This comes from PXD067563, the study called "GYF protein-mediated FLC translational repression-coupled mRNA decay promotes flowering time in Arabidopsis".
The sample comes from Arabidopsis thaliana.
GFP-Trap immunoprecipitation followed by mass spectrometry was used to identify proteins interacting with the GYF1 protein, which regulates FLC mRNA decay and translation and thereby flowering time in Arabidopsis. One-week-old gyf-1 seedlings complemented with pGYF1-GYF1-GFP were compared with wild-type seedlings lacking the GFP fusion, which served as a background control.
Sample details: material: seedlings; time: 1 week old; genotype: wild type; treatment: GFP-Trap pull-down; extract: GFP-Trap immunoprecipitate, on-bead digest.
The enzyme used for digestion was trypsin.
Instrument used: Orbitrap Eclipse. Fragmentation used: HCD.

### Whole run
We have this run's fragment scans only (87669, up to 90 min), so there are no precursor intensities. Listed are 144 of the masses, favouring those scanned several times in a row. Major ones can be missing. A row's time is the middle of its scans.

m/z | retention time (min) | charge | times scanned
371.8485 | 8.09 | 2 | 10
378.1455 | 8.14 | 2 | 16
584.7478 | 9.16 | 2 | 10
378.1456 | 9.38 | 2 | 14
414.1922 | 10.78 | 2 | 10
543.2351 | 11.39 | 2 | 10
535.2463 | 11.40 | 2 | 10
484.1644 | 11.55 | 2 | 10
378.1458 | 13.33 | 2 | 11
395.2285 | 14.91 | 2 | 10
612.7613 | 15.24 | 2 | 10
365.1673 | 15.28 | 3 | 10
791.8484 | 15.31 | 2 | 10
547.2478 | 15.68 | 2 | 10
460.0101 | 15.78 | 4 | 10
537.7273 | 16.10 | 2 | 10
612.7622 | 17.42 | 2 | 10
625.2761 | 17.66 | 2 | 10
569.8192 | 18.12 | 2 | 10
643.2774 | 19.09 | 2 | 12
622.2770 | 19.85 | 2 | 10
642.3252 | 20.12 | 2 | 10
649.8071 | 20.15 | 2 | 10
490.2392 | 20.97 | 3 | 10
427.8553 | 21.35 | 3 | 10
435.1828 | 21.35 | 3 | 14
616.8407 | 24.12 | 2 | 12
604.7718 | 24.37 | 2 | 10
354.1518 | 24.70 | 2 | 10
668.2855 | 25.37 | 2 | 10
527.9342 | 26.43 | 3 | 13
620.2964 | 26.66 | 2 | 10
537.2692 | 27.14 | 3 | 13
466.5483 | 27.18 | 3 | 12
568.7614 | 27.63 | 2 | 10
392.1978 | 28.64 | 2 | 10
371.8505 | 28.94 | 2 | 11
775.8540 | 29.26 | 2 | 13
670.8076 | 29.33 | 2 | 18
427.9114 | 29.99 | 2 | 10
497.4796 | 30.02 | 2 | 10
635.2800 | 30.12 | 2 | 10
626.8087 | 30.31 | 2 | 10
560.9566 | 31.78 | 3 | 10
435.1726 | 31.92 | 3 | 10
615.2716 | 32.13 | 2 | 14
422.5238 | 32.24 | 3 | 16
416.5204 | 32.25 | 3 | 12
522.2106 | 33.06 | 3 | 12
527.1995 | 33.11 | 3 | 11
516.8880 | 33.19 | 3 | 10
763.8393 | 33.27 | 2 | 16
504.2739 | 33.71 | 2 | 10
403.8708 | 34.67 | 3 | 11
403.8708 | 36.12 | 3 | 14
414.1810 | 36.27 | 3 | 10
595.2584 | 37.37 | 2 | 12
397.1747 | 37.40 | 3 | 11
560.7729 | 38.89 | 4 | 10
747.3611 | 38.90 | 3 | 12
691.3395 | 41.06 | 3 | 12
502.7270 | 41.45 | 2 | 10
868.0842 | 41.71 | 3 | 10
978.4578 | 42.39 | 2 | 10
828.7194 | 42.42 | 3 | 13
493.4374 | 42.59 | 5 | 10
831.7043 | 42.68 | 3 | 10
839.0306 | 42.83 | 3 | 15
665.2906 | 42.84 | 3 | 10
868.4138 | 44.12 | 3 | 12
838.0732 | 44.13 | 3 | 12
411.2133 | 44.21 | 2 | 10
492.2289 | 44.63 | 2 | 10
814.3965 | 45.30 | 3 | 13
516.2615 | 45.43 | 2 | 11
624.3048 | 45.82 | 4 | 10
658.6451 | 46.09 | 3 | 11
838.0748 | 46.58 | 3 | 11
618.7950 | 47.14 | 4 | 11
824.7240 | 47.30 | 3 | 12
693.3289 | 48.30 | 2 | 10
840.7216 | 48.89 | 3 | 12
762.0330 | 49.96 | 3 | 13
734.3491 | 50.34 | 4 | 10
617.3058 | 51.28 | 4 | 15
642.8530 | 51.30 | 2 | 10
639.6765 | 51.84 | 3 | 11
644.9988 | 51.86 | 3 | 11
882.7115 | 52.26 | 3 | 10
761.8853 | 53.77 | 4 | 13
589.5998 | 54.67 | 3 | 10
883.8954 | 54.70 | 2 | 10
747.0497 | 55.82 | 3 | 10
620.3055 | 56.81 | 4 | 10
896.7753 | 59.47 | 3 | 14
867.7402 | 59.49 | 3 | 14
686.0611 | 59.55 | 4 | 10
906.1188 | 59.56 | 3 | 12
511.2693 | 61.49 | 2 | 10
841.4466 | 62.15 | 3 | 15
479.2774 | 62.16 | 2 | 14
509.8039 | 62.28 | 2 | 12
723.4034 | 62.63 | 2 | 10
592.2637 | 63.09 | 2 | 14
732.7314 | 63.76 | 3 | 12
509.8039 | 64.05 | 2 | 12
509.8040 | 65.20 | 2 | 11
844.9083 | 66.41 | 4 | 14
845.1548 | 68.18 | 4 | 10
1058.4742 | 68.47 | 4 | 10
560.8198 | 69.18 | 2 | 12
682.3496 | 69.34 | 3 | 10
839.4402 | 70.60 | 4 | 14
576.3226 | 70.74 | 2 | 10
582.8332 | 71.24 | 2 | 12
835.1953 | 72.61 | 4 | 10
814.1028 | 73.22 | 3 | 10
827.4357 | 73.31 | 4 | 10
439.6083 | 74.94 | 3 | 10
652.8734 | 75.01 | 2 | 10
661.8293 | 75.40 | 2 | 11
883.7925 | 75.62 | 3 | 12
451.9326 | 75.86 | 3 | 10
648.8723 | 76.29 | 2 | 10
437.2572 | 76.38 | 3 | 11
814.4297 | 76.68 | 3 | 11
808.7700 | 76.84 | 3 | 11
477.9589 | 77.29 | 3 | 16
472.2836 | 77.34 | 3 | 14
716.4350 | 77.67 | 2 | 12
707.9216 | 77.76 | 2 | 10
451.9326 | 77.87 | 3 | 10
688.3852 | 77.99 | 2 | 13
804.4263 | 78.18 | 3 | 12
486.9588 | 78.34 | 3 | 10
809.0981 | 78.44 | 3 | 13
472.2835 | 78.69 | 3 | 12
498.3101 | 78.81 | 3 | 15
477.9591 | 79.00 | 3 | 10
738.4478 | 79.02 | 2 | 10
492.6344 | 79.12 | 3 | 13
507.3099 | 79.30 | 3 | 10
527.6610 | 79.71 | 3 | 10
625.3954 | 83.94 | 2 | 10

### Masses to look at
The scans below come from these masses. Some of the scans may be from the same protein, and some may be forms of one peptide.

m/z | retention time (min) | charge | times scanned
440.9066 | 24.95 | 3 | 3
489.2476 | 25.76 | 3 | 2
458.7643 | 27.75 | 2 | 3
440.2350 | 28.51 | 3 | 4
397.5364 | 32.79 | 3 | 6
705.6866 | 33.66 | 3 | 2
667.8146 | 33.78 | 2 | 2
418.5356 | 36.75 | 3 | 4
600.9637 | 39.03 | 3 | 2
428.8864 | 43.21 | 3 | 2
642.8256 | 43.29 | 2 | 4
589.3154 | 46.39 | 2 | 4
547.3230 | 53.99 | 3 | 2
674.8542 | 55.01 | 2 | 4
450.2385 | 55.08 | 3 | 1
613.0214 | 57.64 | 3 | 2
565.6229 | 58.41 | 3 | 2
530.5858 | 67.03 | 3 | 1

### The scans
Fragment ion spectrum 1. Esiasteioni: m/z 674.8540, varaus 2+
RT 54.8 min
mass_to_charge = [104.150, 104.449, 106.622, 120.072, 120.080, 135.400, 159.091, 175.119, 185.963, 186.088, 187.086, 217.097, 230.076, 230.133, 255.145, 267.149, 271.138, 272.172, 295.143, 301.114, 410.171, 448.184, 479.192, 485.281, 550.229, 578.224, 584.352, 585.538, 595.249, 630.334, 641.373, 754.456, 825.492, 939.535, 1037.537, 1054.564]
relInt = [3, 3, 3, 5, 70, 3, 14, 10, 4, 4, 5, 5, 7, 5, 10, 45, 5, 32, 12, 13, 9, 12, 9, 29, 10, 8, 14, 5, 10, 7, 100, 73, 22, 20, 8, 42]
Rank 1: FFDNAIGVNVPR (confidence 99%)
Source protein: UTP--glucose-1-phosphate uridylyltransferase 2 (UGP2, Q9M9P3) (or a close relative)
Fragment ions:
* 175.119 = y1
* 272.172 = y2
* 485.281 = y4
* 584.352 = y5
* 641.373 = y6
* 754.456 = y7
* 825.492 = y8
* 939.535 = y9
* 1054.564 = y10
* 295.143 = b2
* 410.171 = b3
* 595.249 = b5
* 255.145 = y2-NH3
* 1037.537 = y10-NH3
* 578.224 = b5-NH3
* 267.149 = a2
* 186.088 = int. NA
* 230.076 = int. DN
* 271.138 = int. GVN
* 301.114 = int. DNA
* 448.184 = int. FDNA
* 120.080 = imm. F

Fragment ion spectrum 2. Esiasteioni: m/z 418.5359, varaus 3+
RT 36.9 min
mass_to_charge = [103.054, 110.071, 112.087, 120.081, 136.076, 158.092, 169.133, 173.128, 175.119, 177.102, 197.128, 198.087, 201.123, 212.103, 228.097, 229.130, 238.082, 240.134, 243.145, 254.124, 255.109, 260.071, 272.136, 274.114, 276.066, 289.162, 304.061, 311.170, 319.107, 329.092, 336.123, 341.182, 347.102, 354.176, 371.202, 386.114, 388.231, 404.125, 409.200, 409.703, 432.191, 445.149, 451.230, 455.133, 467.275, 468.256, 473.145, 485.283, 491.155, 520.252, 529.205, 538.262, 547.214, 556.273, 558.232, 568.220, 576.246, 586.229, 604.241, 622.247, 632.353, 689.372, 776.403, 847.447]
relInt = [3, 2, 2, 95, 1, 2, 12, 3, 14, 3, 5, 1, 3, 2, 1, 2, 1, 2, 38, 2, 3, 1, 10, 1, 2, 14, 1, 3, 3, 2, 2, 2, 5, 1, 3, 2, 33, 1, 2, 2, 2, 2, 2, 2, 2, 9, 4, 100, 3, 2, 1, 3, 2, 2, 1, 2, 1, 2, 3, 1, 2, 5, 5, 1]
Rank 1: unassigned

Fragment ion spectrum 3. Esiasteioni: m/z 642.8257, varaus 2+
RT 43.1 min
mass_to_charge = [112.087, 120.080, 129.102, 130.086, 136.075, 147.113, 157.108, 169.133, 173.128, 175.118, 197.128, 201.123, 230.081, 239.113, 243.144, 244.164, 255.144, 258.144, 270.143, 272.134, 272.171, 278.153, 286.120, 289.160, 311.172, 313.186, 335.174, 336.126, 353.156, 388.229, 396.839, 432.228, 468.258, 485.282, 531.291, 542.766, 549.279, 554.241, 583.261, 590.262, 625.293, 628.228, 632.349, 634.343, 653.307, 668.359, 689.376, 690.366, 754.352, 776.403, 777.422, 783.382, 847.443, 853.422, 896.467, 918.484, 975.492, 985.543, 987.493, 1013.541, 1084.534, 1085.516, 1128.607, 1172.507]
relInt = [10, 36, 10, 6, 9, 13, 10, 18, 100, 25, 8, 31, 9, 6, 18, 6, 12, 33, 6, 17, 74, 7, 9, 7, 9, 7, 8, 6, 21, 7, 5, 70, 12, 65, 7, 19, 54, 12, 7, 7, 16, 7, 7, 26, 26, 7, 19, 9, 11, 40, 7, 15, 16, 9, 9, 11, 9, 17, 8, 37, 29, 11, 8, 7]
Rank 1: SIGMIDHVPGMK (confidence 99%)
Source protein: Thiamine thiazole synthase, chloroplastic (THI1, Q38814)
Fragment ions:
* 147.113 = y1
* 278.153 = y2
* 335.174 = y3
* 432.228 = y4
* 531.291 = y5
* 668.359 = y6
* 783.382 = y7
* 896.467 = y8
* 1084.534 = y10
* 542.766 = y10 2+
* 201.123 = b2
* 258.144 = b3
* 754.352 = b7
* 853.422 = b8
* 129.102 = y1-H2O
* 130.086 = y1-NH3
* 173.128 = a2
* 286.120 = int. PGM

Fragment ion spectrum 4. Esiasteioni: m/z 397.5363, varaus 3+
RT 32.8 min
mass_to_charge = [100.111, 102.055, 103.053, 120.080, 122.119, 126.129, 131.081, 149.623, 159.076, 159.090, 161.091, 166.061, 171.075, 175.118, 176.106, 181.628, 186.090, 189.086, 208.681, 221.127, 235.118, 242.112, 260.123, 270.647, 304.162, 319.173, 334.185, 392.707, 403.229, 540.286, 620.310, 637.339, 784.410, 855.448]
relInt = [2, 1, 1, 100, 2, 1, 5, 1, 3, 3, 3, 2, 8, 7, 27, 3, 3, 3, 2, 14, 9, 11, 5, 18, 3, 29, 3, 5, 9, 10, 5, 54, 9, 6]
Rank 1: FTSAFPHVER (confidence 99%)
Source protein: Probable elongation factor 1-gamma 2 (At1g57720, Q9FVT2)
Fragment ions:
* 175.118 = y1
* 304.162 = y2
* 403.229 = y3
* 540.286 = y4
* 270.647 = y4 2+
* 637.339 = y5
* 319.173 = y5 2+
* 784.410 = y6
* 392.707 = y6 2+
* 855.448 = y7
* 620.310 = y5-NH3
* 221.127 = a2
* 131.081 = int. SA-CO
* 159.076 = int. SA
* 161.091 = int. TS-CO
* 171.075 = int. TS-H2O
* 189.086 = int. TS
* 235.118 = int. PH
* 242.112 = int. TSA-H2O
* 260.123 = int. TSA
* 334.185 = int. PHV
* 102.055 = imm. E
* 120.080 = imm. F

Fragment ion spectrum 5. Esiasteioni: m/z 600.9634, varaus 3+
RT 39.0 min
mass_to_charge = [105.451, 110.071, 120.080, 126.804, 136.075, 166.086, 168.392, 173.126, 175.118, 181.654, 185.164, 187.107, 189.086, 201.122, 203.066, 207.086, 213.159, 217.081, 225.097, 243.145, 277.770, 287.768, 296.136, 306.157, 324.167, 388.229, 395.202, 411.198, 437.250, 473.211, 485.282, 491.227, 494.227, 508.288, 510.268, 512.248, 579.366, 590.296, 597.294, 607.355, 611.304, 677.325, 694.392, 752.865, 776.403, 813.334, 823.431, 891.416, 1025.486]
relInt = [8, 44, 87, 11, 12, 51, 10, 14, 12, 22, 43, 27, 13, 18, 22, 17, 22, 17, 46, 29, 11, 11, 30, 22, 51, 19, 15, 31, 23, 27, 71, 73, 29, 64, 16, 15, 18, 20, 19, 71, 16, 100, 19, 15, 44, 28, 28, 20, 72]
Rank 1: VLSHAVSESDVSVHSTF (confidence 99%)
Source protein: Glutamate decarboxylase 1 (GAD1, Q42521)
Fragment ions:
* 166.086 = y1
* 491.227 = y4
* 590.296 = y5
* 677.325 = y6
* 776.403 = y7
* 891.416 = y8
* 213.159 = b2
* 437.250 = b4
* 508.288 = b5
* 607.355 = b6
* 694.392 = b7
* 823.431 = b8
* 1025.486 = b10
* 473.211 = y4-H2O
* 597.294 = b12-H2O 2+
* 185.164 = a2
* 173.126 = int. LS-CO
* 187.107 = int. VS
* 189.086 = int. ST
* 201.122 = int. LS
* 203.066 = int. SD
* 207.086 = int. SH-H2O
* 217.081 = int. SE
* 225.097 = int. SH
* 296.136 = int. SHA
* 306.157 = int. SVH-H2O
* 324.167 = int. SVH
* 395.202 = int. SHAV
* 411.198 = int. SVHS
* 110.071 = imm. H
* 120.080 = imm. F

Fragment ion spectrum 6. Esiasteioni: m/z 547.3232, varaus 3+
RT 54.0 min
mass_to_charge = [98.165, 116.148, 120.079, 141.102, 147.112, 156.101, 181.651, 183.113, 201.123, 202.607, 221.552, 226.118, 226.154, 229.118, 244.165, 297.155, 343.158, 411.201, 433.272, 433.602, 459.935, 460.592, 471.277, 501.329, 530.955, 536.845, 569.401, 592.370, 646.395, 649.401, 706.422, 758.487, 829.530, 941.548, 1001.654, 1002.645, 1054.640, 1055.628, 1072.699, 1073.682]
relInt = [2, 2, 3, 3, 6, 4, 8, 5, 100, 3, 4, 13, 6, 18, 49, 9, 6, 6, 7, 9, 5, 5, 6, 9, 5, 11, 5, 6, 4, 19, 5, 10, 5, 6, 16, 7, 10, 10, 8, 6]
Rank 1: DINPQAPVHVLVIPK (confidence 99%)
Source protein: F28K20.9 protein (F28K20.9, Q9SA09)
Fragment ions:
* 147.112 = y1
* 244.165 = y2
* 569.401 = y5
* 1001.654 = y9
* 501.329 = y9 2+
* 536.845 = y10 2+
* 649.401 = y12 2+
* 433.272 = y12 3+
* 706.422 = y13 2+
* 229.118 = b2
* 343.158 = b3
* 226.154 = y2-H2O
* 201.123 = a2
* 226.118 = int. PQ
* 297.155 = int. PQA
* 433.602 = y12 3+ isotope

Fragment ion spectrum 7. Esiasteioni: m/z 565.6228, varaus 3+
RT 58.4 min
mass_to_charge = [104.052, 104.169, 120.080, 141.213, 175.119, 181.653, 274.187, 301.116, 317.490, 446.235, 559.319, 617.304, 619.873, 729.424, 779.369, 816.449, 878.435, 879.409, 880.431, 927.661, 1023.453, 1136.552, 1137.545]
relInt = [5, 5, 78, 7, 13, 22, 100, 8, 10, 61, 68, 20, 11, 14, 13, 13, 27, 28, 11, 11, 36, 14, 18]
Rank 1: IRDTMFDSGLLGDVR (confidence 99%)
Source protein: Uncharacterized protein (C24_LOCUS5509, A0A5S9WTI5)
Fragment ions:
* 175.119 = y1
* 274.187 = y2
* 446.235 = y4
* 559.319 = y5
* 729.424 = y7
* 816.449 = y8
* 617.304 = b5
* 879.409 = b7
* 1023.453 = b9
* 104.052 = imm. M
* 120.080 = imm. F

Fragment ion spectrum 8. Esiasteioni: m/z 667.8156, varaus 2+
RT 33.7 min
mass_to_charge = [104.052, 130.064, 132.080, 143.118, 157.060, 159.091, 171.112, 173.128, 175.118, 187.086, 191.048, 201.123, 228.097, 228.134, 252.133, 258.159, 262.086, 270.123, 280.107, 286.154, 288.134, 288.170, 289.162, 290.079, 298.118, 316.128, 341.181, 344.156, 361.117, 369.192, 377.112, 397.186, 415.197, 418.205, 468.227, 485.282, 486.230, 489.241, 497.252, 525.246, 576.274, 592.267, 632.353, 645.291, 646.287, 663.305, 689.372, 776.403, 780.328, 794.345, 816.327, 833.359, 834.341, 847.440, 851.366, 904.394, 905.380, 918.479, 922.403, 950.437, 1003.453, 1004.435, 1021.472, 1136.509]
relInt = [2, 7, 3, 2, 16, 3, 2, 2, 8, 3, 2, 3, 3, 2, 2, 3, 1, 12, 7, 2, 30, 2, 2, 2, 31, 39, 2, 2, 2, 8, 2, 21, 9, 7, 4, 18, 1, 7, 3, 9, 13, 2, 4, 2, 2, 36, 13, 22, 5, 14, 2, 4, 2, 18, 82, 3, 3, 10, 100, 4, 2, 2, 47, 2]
Rank 1: no peptide assigned

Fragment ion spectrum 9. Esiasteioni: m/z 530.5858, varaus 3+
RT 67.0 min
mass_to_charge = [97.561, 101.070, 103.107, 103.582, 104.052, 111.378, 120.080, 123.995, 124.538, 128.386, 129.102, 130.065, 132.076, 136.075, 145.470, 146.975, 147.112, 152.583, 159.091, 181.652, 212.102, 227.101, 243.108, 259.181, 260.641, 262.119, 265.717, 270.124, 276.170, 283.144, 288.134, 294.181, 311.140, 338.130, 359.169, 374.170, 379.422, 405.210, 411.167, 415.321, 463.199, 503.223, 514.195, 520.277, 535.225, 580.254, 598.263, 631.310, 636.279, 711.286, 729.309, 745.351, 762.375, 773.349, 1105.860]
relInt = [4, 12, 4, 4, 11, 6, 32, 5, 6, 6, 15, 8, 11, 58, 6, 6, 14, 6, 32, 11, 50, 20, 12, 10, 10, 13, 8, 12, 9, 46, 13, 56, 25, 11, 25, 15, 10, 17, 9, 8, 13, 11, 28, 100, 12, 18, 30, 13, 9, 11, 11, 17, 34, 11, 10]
Rank 1: YFWTMVNQPEFK (confidence 99%)
Source protein: Probable elongation factor 1-gamma 2 (At1g57720, Q9FVT2)
Fragment ions:
* 147.112 = y1
* 294.181 = y2
* 520.277 = y4
* 260.641 = y4 2+
* 762.375 = y6
* 311.140 = b2
* 598.263 = b4
* 729.309 = b5
* 129.102 = y1-H2O
* 276.170 = y2-H2O
* 405.210 = y3-H2O
* 631.310 = y5-NH3
* 745.351 = y6-NH3
* 580.254 = b4-H2O
* 711.286 = b5-H2O
* 283.144 = a2
* 227.101 = int. PE
* 243.108 = int. NQ
* 270.124 = int. WT-H2O
* 288.134 = int. WT
* 374.170 = int. PEF
* 101.070 = imm. Q
* 104.052 = imm. M
* 120.080 = imm. F
* 136.075 = imm. Y
* 159.091 = imm. W

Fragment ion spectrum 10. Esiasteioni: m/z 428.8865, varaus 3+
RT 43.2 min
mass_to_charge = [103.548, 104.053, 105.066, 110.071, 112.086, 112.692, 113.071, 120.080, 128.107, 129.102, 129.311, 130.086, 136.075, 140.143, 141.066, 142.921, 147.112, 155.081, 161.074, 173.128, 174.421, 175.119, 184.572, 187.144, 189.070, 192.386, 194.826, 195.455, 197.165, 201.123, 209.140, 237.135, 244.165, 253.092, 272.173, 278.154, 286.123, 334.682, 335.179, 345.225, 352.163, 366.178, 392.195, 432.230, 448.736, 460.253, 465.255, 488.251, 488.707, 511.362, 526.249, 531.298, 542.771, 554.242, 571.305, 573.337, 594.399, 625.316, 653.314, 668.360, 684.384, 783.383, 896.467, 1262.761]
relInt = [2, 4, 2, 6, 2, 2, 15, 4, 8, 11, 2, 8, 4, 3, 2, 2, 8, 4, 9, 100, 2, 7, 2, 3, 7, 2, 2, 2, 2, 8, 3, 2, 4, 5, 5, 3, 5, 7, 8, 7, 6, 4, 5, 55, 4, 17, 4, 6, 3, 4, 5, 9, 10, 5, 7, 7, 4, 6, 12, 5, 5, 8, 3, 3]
The same neutral mass as scan 3, at another charge and at about the same time. The peaks in common include scan 3's y2, y3, y4, y5, y6, y7, y8 and y10 2+.
Rank 1: SIGMIDHVPGMK (confidence 99%)
Source protein: Thiamine thiazole synthase, chloroplastic (THI1, Q38814)
Fragment ions:
* 147.112 = y1
* 278.154 = y2
* 335.179 = y3
* 432.230 = y4
* 531.298 = y5
* 668.360 = y6
* 334.682 = y6 2+
* 783.383 = y7
* 392.195 = y7 2+
* 896.467 = y8
* 448.736 = y8 2+
* 542.771 = y10 2+
* 201.123 = b2
* 129.102 = y1-H2O
* 130.086 = y1-NH3
* 173.128 = a2
* 155.081 = int. PG
* 161.074 = int. GM-CO
* 189.070 = int. GM
* 209.140 = int. HV-CO
* 237.135 = int. HV
* 253.092 = int. DH
* 286.123 = int. PGM
* 352.163 = int. DHV
* 366.178 = int. IDH
* 104.053 = imm. M
* 110.071 = imm. H

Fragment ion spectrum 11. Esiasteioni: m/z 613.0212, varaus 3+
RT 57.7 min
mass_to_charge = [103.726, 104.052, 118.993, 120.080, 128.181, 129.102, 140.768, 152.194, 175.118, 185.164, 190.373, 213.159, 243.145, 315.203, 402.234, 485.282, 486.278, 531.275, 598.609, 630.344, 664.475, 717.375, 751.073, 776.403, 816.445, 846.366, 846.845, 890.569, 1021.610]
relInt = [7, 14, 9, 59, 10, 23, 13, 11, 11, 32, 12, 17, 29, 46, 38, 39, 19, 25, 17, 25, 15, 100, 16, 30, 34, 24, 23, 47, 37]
Rank 1: IVLKPLPEMVSVESPAK (confidence 99%)
Source protein: Leucoanthocyanidin dioxygenase (LDOX, Q96323)
Fragment ions:
* 315.203 = y3
* 402.234 = y4
* 531.275 = y5
* 630.344 = y6
* 717.375 = y7
* 816.445 = y8
* 213.159 = b2
* 664.475 = b6
* 890.569 = b8
* 1021.610 = b9
* 129.102 = y1-H2O
* 185.164 = a2
* 104.052 = imm. M

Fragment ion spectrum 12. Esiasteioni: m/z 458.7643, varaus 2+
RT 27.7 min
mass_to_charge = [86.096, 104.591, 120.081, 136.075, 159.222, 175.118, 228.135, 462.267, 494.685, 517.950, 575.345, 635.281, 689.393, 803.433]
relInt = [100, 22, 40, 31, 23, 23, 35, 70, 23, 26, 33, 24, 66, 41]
Rank 1: LNNLSLSR (confidence 99%)
Source protein: Geranylgeranyl transferase type-2 subunit alpha 1 (RGTA1, Q8VYB7)
Fragment ions:
* 175.118 = y1
* 462.267 = y4
* 575.345 = y5
* 689.393 = y6
* 803.433 = y7
* 228.135 = b2
* 86.096 = imm. L/I

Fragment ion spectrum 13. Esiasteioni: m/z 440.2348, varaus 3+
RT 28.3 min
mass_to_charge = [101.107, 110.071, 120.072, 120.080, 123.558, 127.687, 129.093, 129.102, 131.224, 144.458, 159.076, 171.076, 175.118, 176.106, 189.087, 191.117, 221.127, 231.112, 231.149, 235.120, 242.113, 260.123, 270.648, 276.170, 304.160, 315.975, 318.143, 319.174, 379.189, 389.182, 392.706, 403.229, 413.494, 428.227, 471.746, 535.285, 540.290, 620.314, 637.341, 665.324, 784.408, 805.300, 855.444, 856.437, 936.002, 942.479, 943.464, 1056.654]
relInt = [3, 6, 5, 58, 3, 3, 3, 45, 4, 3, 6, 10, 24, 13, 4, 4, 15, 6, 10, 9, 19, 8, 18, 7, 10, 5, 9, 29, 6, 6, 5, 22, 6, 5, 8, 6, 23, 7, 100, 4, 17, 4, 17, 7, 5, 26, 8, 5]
Against scan 4, this peptide measures about 128.10 Da heavier. The peaks in common include scan 4's y3, y4, y4 2+, y5, y5 2+, y6, y6 2+ and y7.
Rank 1: KFTSAFPHVER (confidence 99%)
Source protein: Probable elongation factor 1-gamma 2 (At1g57720, Q9FVT2)
Fragment ions:
* 175.118 = y1
* 304.160 = y2
* 403.229 = y3
* 540.290 = y4
* 270.648 = y4 2+
* 637.341 = y5
* 319.174 = y5 2+
* 784.408 = y6
* 392.706 = y6 2+
* 855.444 = y7
* 428.227 = y7 2+
* 942.479 = y8
* 471.746 = y8 2+
* 276.170 = b2
* 535.285 = b5
* 620.314 = y5-NH3
* 665.324 = b6-NH3
* 101.107 = a1
* 159.076 = int. SA
* 171.076 = int. TS-H2O
* 189.087 = int. TS
* 235.120 = int. PH
* 242.113 = int. TSA-H2O
* 260.123 = int. TSA
* 110.071 = imm. H
* 120.080 = imm. F

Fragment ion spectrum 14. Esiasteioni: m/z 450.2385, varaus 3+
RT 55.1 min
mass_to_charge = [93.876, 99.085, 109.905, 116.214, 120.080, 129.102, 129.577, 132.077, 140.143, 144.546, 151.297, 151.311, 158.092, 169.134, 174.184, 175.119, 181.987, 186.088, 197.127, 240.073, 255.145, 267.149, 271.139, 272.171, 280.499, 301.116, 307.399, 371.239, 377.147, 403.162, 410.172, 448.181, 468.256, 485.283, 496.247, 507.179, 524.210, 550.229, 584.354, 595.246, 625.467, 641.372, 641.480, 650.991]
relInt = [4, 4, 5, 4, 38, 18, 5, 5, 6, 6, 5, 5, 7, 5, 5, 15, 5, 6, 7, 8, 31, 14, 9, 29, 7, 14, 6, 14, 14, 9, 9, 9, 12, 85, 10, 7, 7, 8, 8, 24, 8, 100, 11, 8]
Same neutral mass as scan 1, at another charge and at about the same time. Shared peaks include scan 1's b3, b5, y1, y2, y4, y5 and y6.
Rank 1: FFDNAIGVNVPR (confidence 99%)
Source protein: UTP--glucose-1-phosphate uridylyltransferase 2 (UGP2, Q9M9P3) (or a close relative)
Fragment ions:
* 175.119 = y1
* 272.171 = y2
* 371.239 = y3
* 485.283 = y4
* 584.354 = y5
* 641.372 = y6
* 410.172 = b3
* 524.210 = b4
* 595.246 = b5
* 158.092 = y1-NH3
* 255.145 = y2-NH3
* 468.256 = y4-NH3
* 507.179 = b4-NH3
* 267.149 = a2
* 169.134 = int. VP-CO
* 186.088 = int. NA
* 197.127 = int. VP
* 271.139 = int. GVN
* 301.116 = int. DNA
* 377.147 = int. FDN
* 448.181 = int. FDNA
* 120.080 = imm. F

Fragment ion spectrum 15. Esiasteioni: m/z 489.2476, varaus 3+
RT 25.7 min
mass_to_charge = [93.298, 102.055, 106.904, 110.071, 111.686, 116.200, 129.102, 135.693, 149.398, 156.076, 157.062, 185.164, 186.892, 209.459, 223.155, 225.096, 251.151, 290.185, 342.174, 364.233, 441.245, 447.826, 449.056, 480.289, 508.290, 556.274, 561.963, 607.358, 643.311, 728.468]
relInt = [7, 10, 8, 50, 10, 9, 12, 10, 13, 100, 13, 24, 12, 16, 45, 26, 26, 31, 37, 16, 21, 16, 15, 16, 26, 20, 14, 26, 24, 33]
Against scan 5, the neutral mass is about 335.15 Da lighter. The peaks in common include that scan's b5 and b6. Shifted by that mass: that scan's y4 to 156.076 (y1 here), y6 to 342.174 (y3 here), y7 to 441.245 (y4 here), y8 to 556.274 (y5 here).
Rank 1: VLSHAVSESDVSVH (confidence 99%)
Source protein: Glutamate decarboxylase 1 (GAD1, Q42521)
Fragment ions:
* 156.076 = y1
* 342.174 = y3
* 441.245 = y4
* 556.274 = y5
* 643.311 = y6
* 508.290 = b5
* 607.358 = b6
* 185.164 = a2
* 102.055 = imm. E
* 110.071 = imm. H

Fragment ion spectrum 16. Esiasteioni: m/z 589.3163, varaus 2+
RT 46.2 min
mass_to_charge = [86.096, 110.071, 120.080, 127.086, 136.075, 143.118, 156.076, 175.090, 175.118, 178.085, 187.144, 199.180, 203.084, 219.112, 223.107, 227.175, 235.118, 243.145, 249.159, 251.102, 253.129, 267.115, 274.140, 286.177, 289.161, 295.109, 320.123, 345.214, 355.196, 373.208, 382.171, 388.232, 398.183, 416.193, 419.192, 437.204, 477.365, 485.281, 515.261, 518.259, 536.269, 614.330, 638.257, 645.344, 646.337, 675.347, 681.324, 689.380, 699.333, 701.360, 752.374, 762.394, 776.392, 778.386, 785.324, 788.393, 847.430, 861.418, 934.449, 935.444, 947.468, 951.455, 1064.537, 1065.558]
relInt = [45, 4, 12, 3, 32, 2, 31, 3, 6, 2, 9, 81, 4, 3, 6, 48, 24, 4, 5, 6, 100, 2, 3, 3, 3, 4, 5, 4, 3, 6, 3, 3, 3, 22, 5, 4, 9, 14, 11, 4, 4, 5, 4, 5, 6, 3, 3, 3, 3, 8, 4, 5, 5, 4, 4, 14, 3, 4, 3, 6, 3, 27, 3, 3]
Rank 1: ILYSSVVYPH (confidence 99%)
Source protein: Soluble inorganic pyrophosphatase 5 (PPA5, O82597) (or a close relative)
Fragment ions:
* 156.076 = y1
* 253.129 = y2
* 416.193 = y3
* 515.261 = y4
* 614.330 = y5
* 701.360 = y6
* 788.393 = y7
* 951.455 = y8
* 1064.537 = y9
* 227.175 = b2
* 235.118 = y2-H2O
* 398.183 = y3-H2O
* 199.180 = a2
* 223.107 = int. YS-CO
* 251.102 = int. YS
* 274.140 = int. SSV
* 286.177 = int. SVV
* 373.208 = int. SSVV
* 437.204 = int. YSSV
* 86.096 = imm. L/I
* 110.071 = imm. H
* 136.075 = imm. Y

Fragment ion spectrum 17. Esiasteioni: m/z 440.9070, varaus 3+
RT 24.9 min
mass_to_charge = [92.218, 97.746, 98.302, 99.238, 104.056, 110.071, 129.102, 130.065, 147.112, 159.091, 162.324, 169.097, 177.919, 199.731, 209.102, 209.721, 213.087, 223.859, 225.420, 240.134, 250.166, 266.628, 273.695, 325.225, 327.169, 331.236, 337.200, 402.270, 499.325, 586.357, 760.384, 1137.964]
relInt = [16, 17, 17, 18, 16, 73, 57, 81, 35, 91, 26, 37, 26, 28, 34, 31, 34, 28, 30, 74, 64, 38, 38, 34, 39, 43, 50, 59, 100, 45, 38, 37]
Rank 1: KAHPDWSPAAIK (confidence 99%)
Source protein: Subtilisin-like protease SBT1.4 (SBT1.4, Q9LVJ1)
Fragment ions:
* 147.112 = y1
* 331.236 = y3
* 402.270 = y4
* 499.325 = y5
* 250.166 = y5 2+
* 586.357 = y6
* 337.200 = b3
* 129.102 = y1-H2O
* 266.628 = b5-NH3 2+
* 169.097 = int. PA
* 209.102 = int. AH
* 213.087 = int. PD
* 240.134 = int. PAA
* 327.169 = int. SPAA
* 110.071 = imm. H
* 159.091 = imm. W

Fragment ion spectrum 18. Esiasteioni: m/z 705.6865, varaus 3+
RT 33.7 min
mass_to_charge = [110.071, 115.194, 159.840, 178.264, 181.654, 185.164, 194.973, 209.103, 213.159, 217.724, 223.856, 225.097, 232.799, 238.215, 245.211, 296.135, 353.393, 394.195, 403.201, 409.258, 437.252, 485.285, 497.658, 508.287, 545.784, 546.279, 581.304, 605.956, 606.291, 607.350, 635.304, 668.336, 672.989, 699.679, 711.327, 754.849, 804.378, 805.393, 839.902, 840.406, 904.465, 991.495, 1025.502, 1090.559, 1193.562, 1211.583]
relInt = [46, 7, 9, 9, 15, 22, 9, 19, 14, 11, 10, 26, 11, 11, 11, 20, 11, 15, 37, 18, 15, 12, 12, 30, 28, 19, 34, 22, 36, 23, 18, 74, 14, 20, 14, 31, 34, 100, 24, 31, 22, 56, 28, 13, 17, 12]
Compared with scan 5, this peptide measures about 314.17 Da heavier. Shared peaks include scan 5's b2, b4, b5, b6 and b10. Shifted by that mass: scan 5's y4 to 805.393 (y7 here), y5 to 904.465 (y8 here), y6 to 991.495 (y9 here), y7 to 1090.559 (y10 here).
Rank 1: VLSHAVSESDVSVHSTFASR (confidence 99%)
Source protein: Glutamate decarboxylase 1 (GAD1, Q42521)
Fragment ions:
* 581.304 = y5
* 668.336 = y6
* 805.393 = y7
* 403.201 = y7 2+
* 904.465 = y8
* 991.495 = y9
* 1090.559 = y10
* 545.784 = y10 2+
* 711.327 = y13 2+
* 754.849 = y14 2+
* 804.378 = y15 2+
* 839.902 = y16 2+
* 605.956 = y17 3+
* 213.159 = b2
* 437.252 = b4
* 508.287 = b5
* 607.350 = b6
* 1025.502 = b10
* 1211.583 = b12
* 606.291 = b12 2+
* 394.195 = y7-H2O 2+
* 1193.562 = b12-H2O
* 185.164 = a2
* 409.258 = a4
* 699.679 = precursor-H2O 3+
* 209.103 = int. HA
* 225.097 = int. SH
* 296.135 = int. SHA
* 110.071 = imm. H
* 840.406 = y16 2+ isotope

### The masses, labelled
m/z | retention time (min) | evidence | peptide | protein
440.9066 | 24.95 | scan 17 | KAHPDWSPAAIK | SBT1.4
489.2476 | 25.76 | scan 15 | VLSHAVSESDVSVH | GAD1
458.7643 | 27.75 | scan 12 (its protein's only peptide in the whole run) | LNNLSLSR | RGTA1 (rests on one peptide)
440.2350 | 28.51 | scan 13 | KFTSAFPHVER | At1g57720
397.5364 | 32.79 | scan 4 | FTSAFPHVER | At1g57720
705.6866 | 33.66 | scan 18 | VLSHAVSESDVSVHSTFASR | GAD1
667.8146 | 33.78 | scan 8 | unknown | -
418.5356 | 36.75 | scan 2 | unknown | -
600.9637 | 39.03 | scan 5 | VLSHAVSESDVSVHSTF | GAD1
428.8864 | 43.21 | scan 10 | SIGMIDHVPGMK | THI1
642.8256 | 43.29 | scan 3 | SIGMIDHVPGMK | THI1
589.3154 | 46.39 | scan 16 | ILYSSVVYPH | PPA5 (or a close relative)
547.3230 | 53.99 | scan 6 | DINPQAPVHVLVIPK | F28K20.9
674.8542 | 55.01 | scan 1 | FFDNAIGVNVPR | UGP2 (or a close relative)
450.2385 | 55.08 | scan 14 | FFDNAIGVNVPR | UGP2 (or a close relative)
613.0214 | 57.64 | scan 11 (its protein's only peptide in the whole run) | IVLKPLPEMVSVESPAK | LDOX (rests on one peptide)
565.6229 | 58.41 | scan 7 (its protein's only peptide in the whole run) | IRDTMFDSGLLGDVR | Uncharacterized protein (A0A5S9WTI5) (rests on one peptide)
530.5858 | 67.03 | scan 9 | YFWTMVNQPEFK | At1g57720

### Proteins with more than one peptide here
- Scans 4, 9 and 13: 3 peptides of Probable elongation factor 1-gamma 2 (At1g57720, Q9FVT2). These scans cover residues 178-200 of its 413 residues.
- Scans 5, 15 and 18: 3 peptides of Glutamate decarboxylase 1 (GAD1, Q42521). These scans cover residues 2-21 of its 502 residues.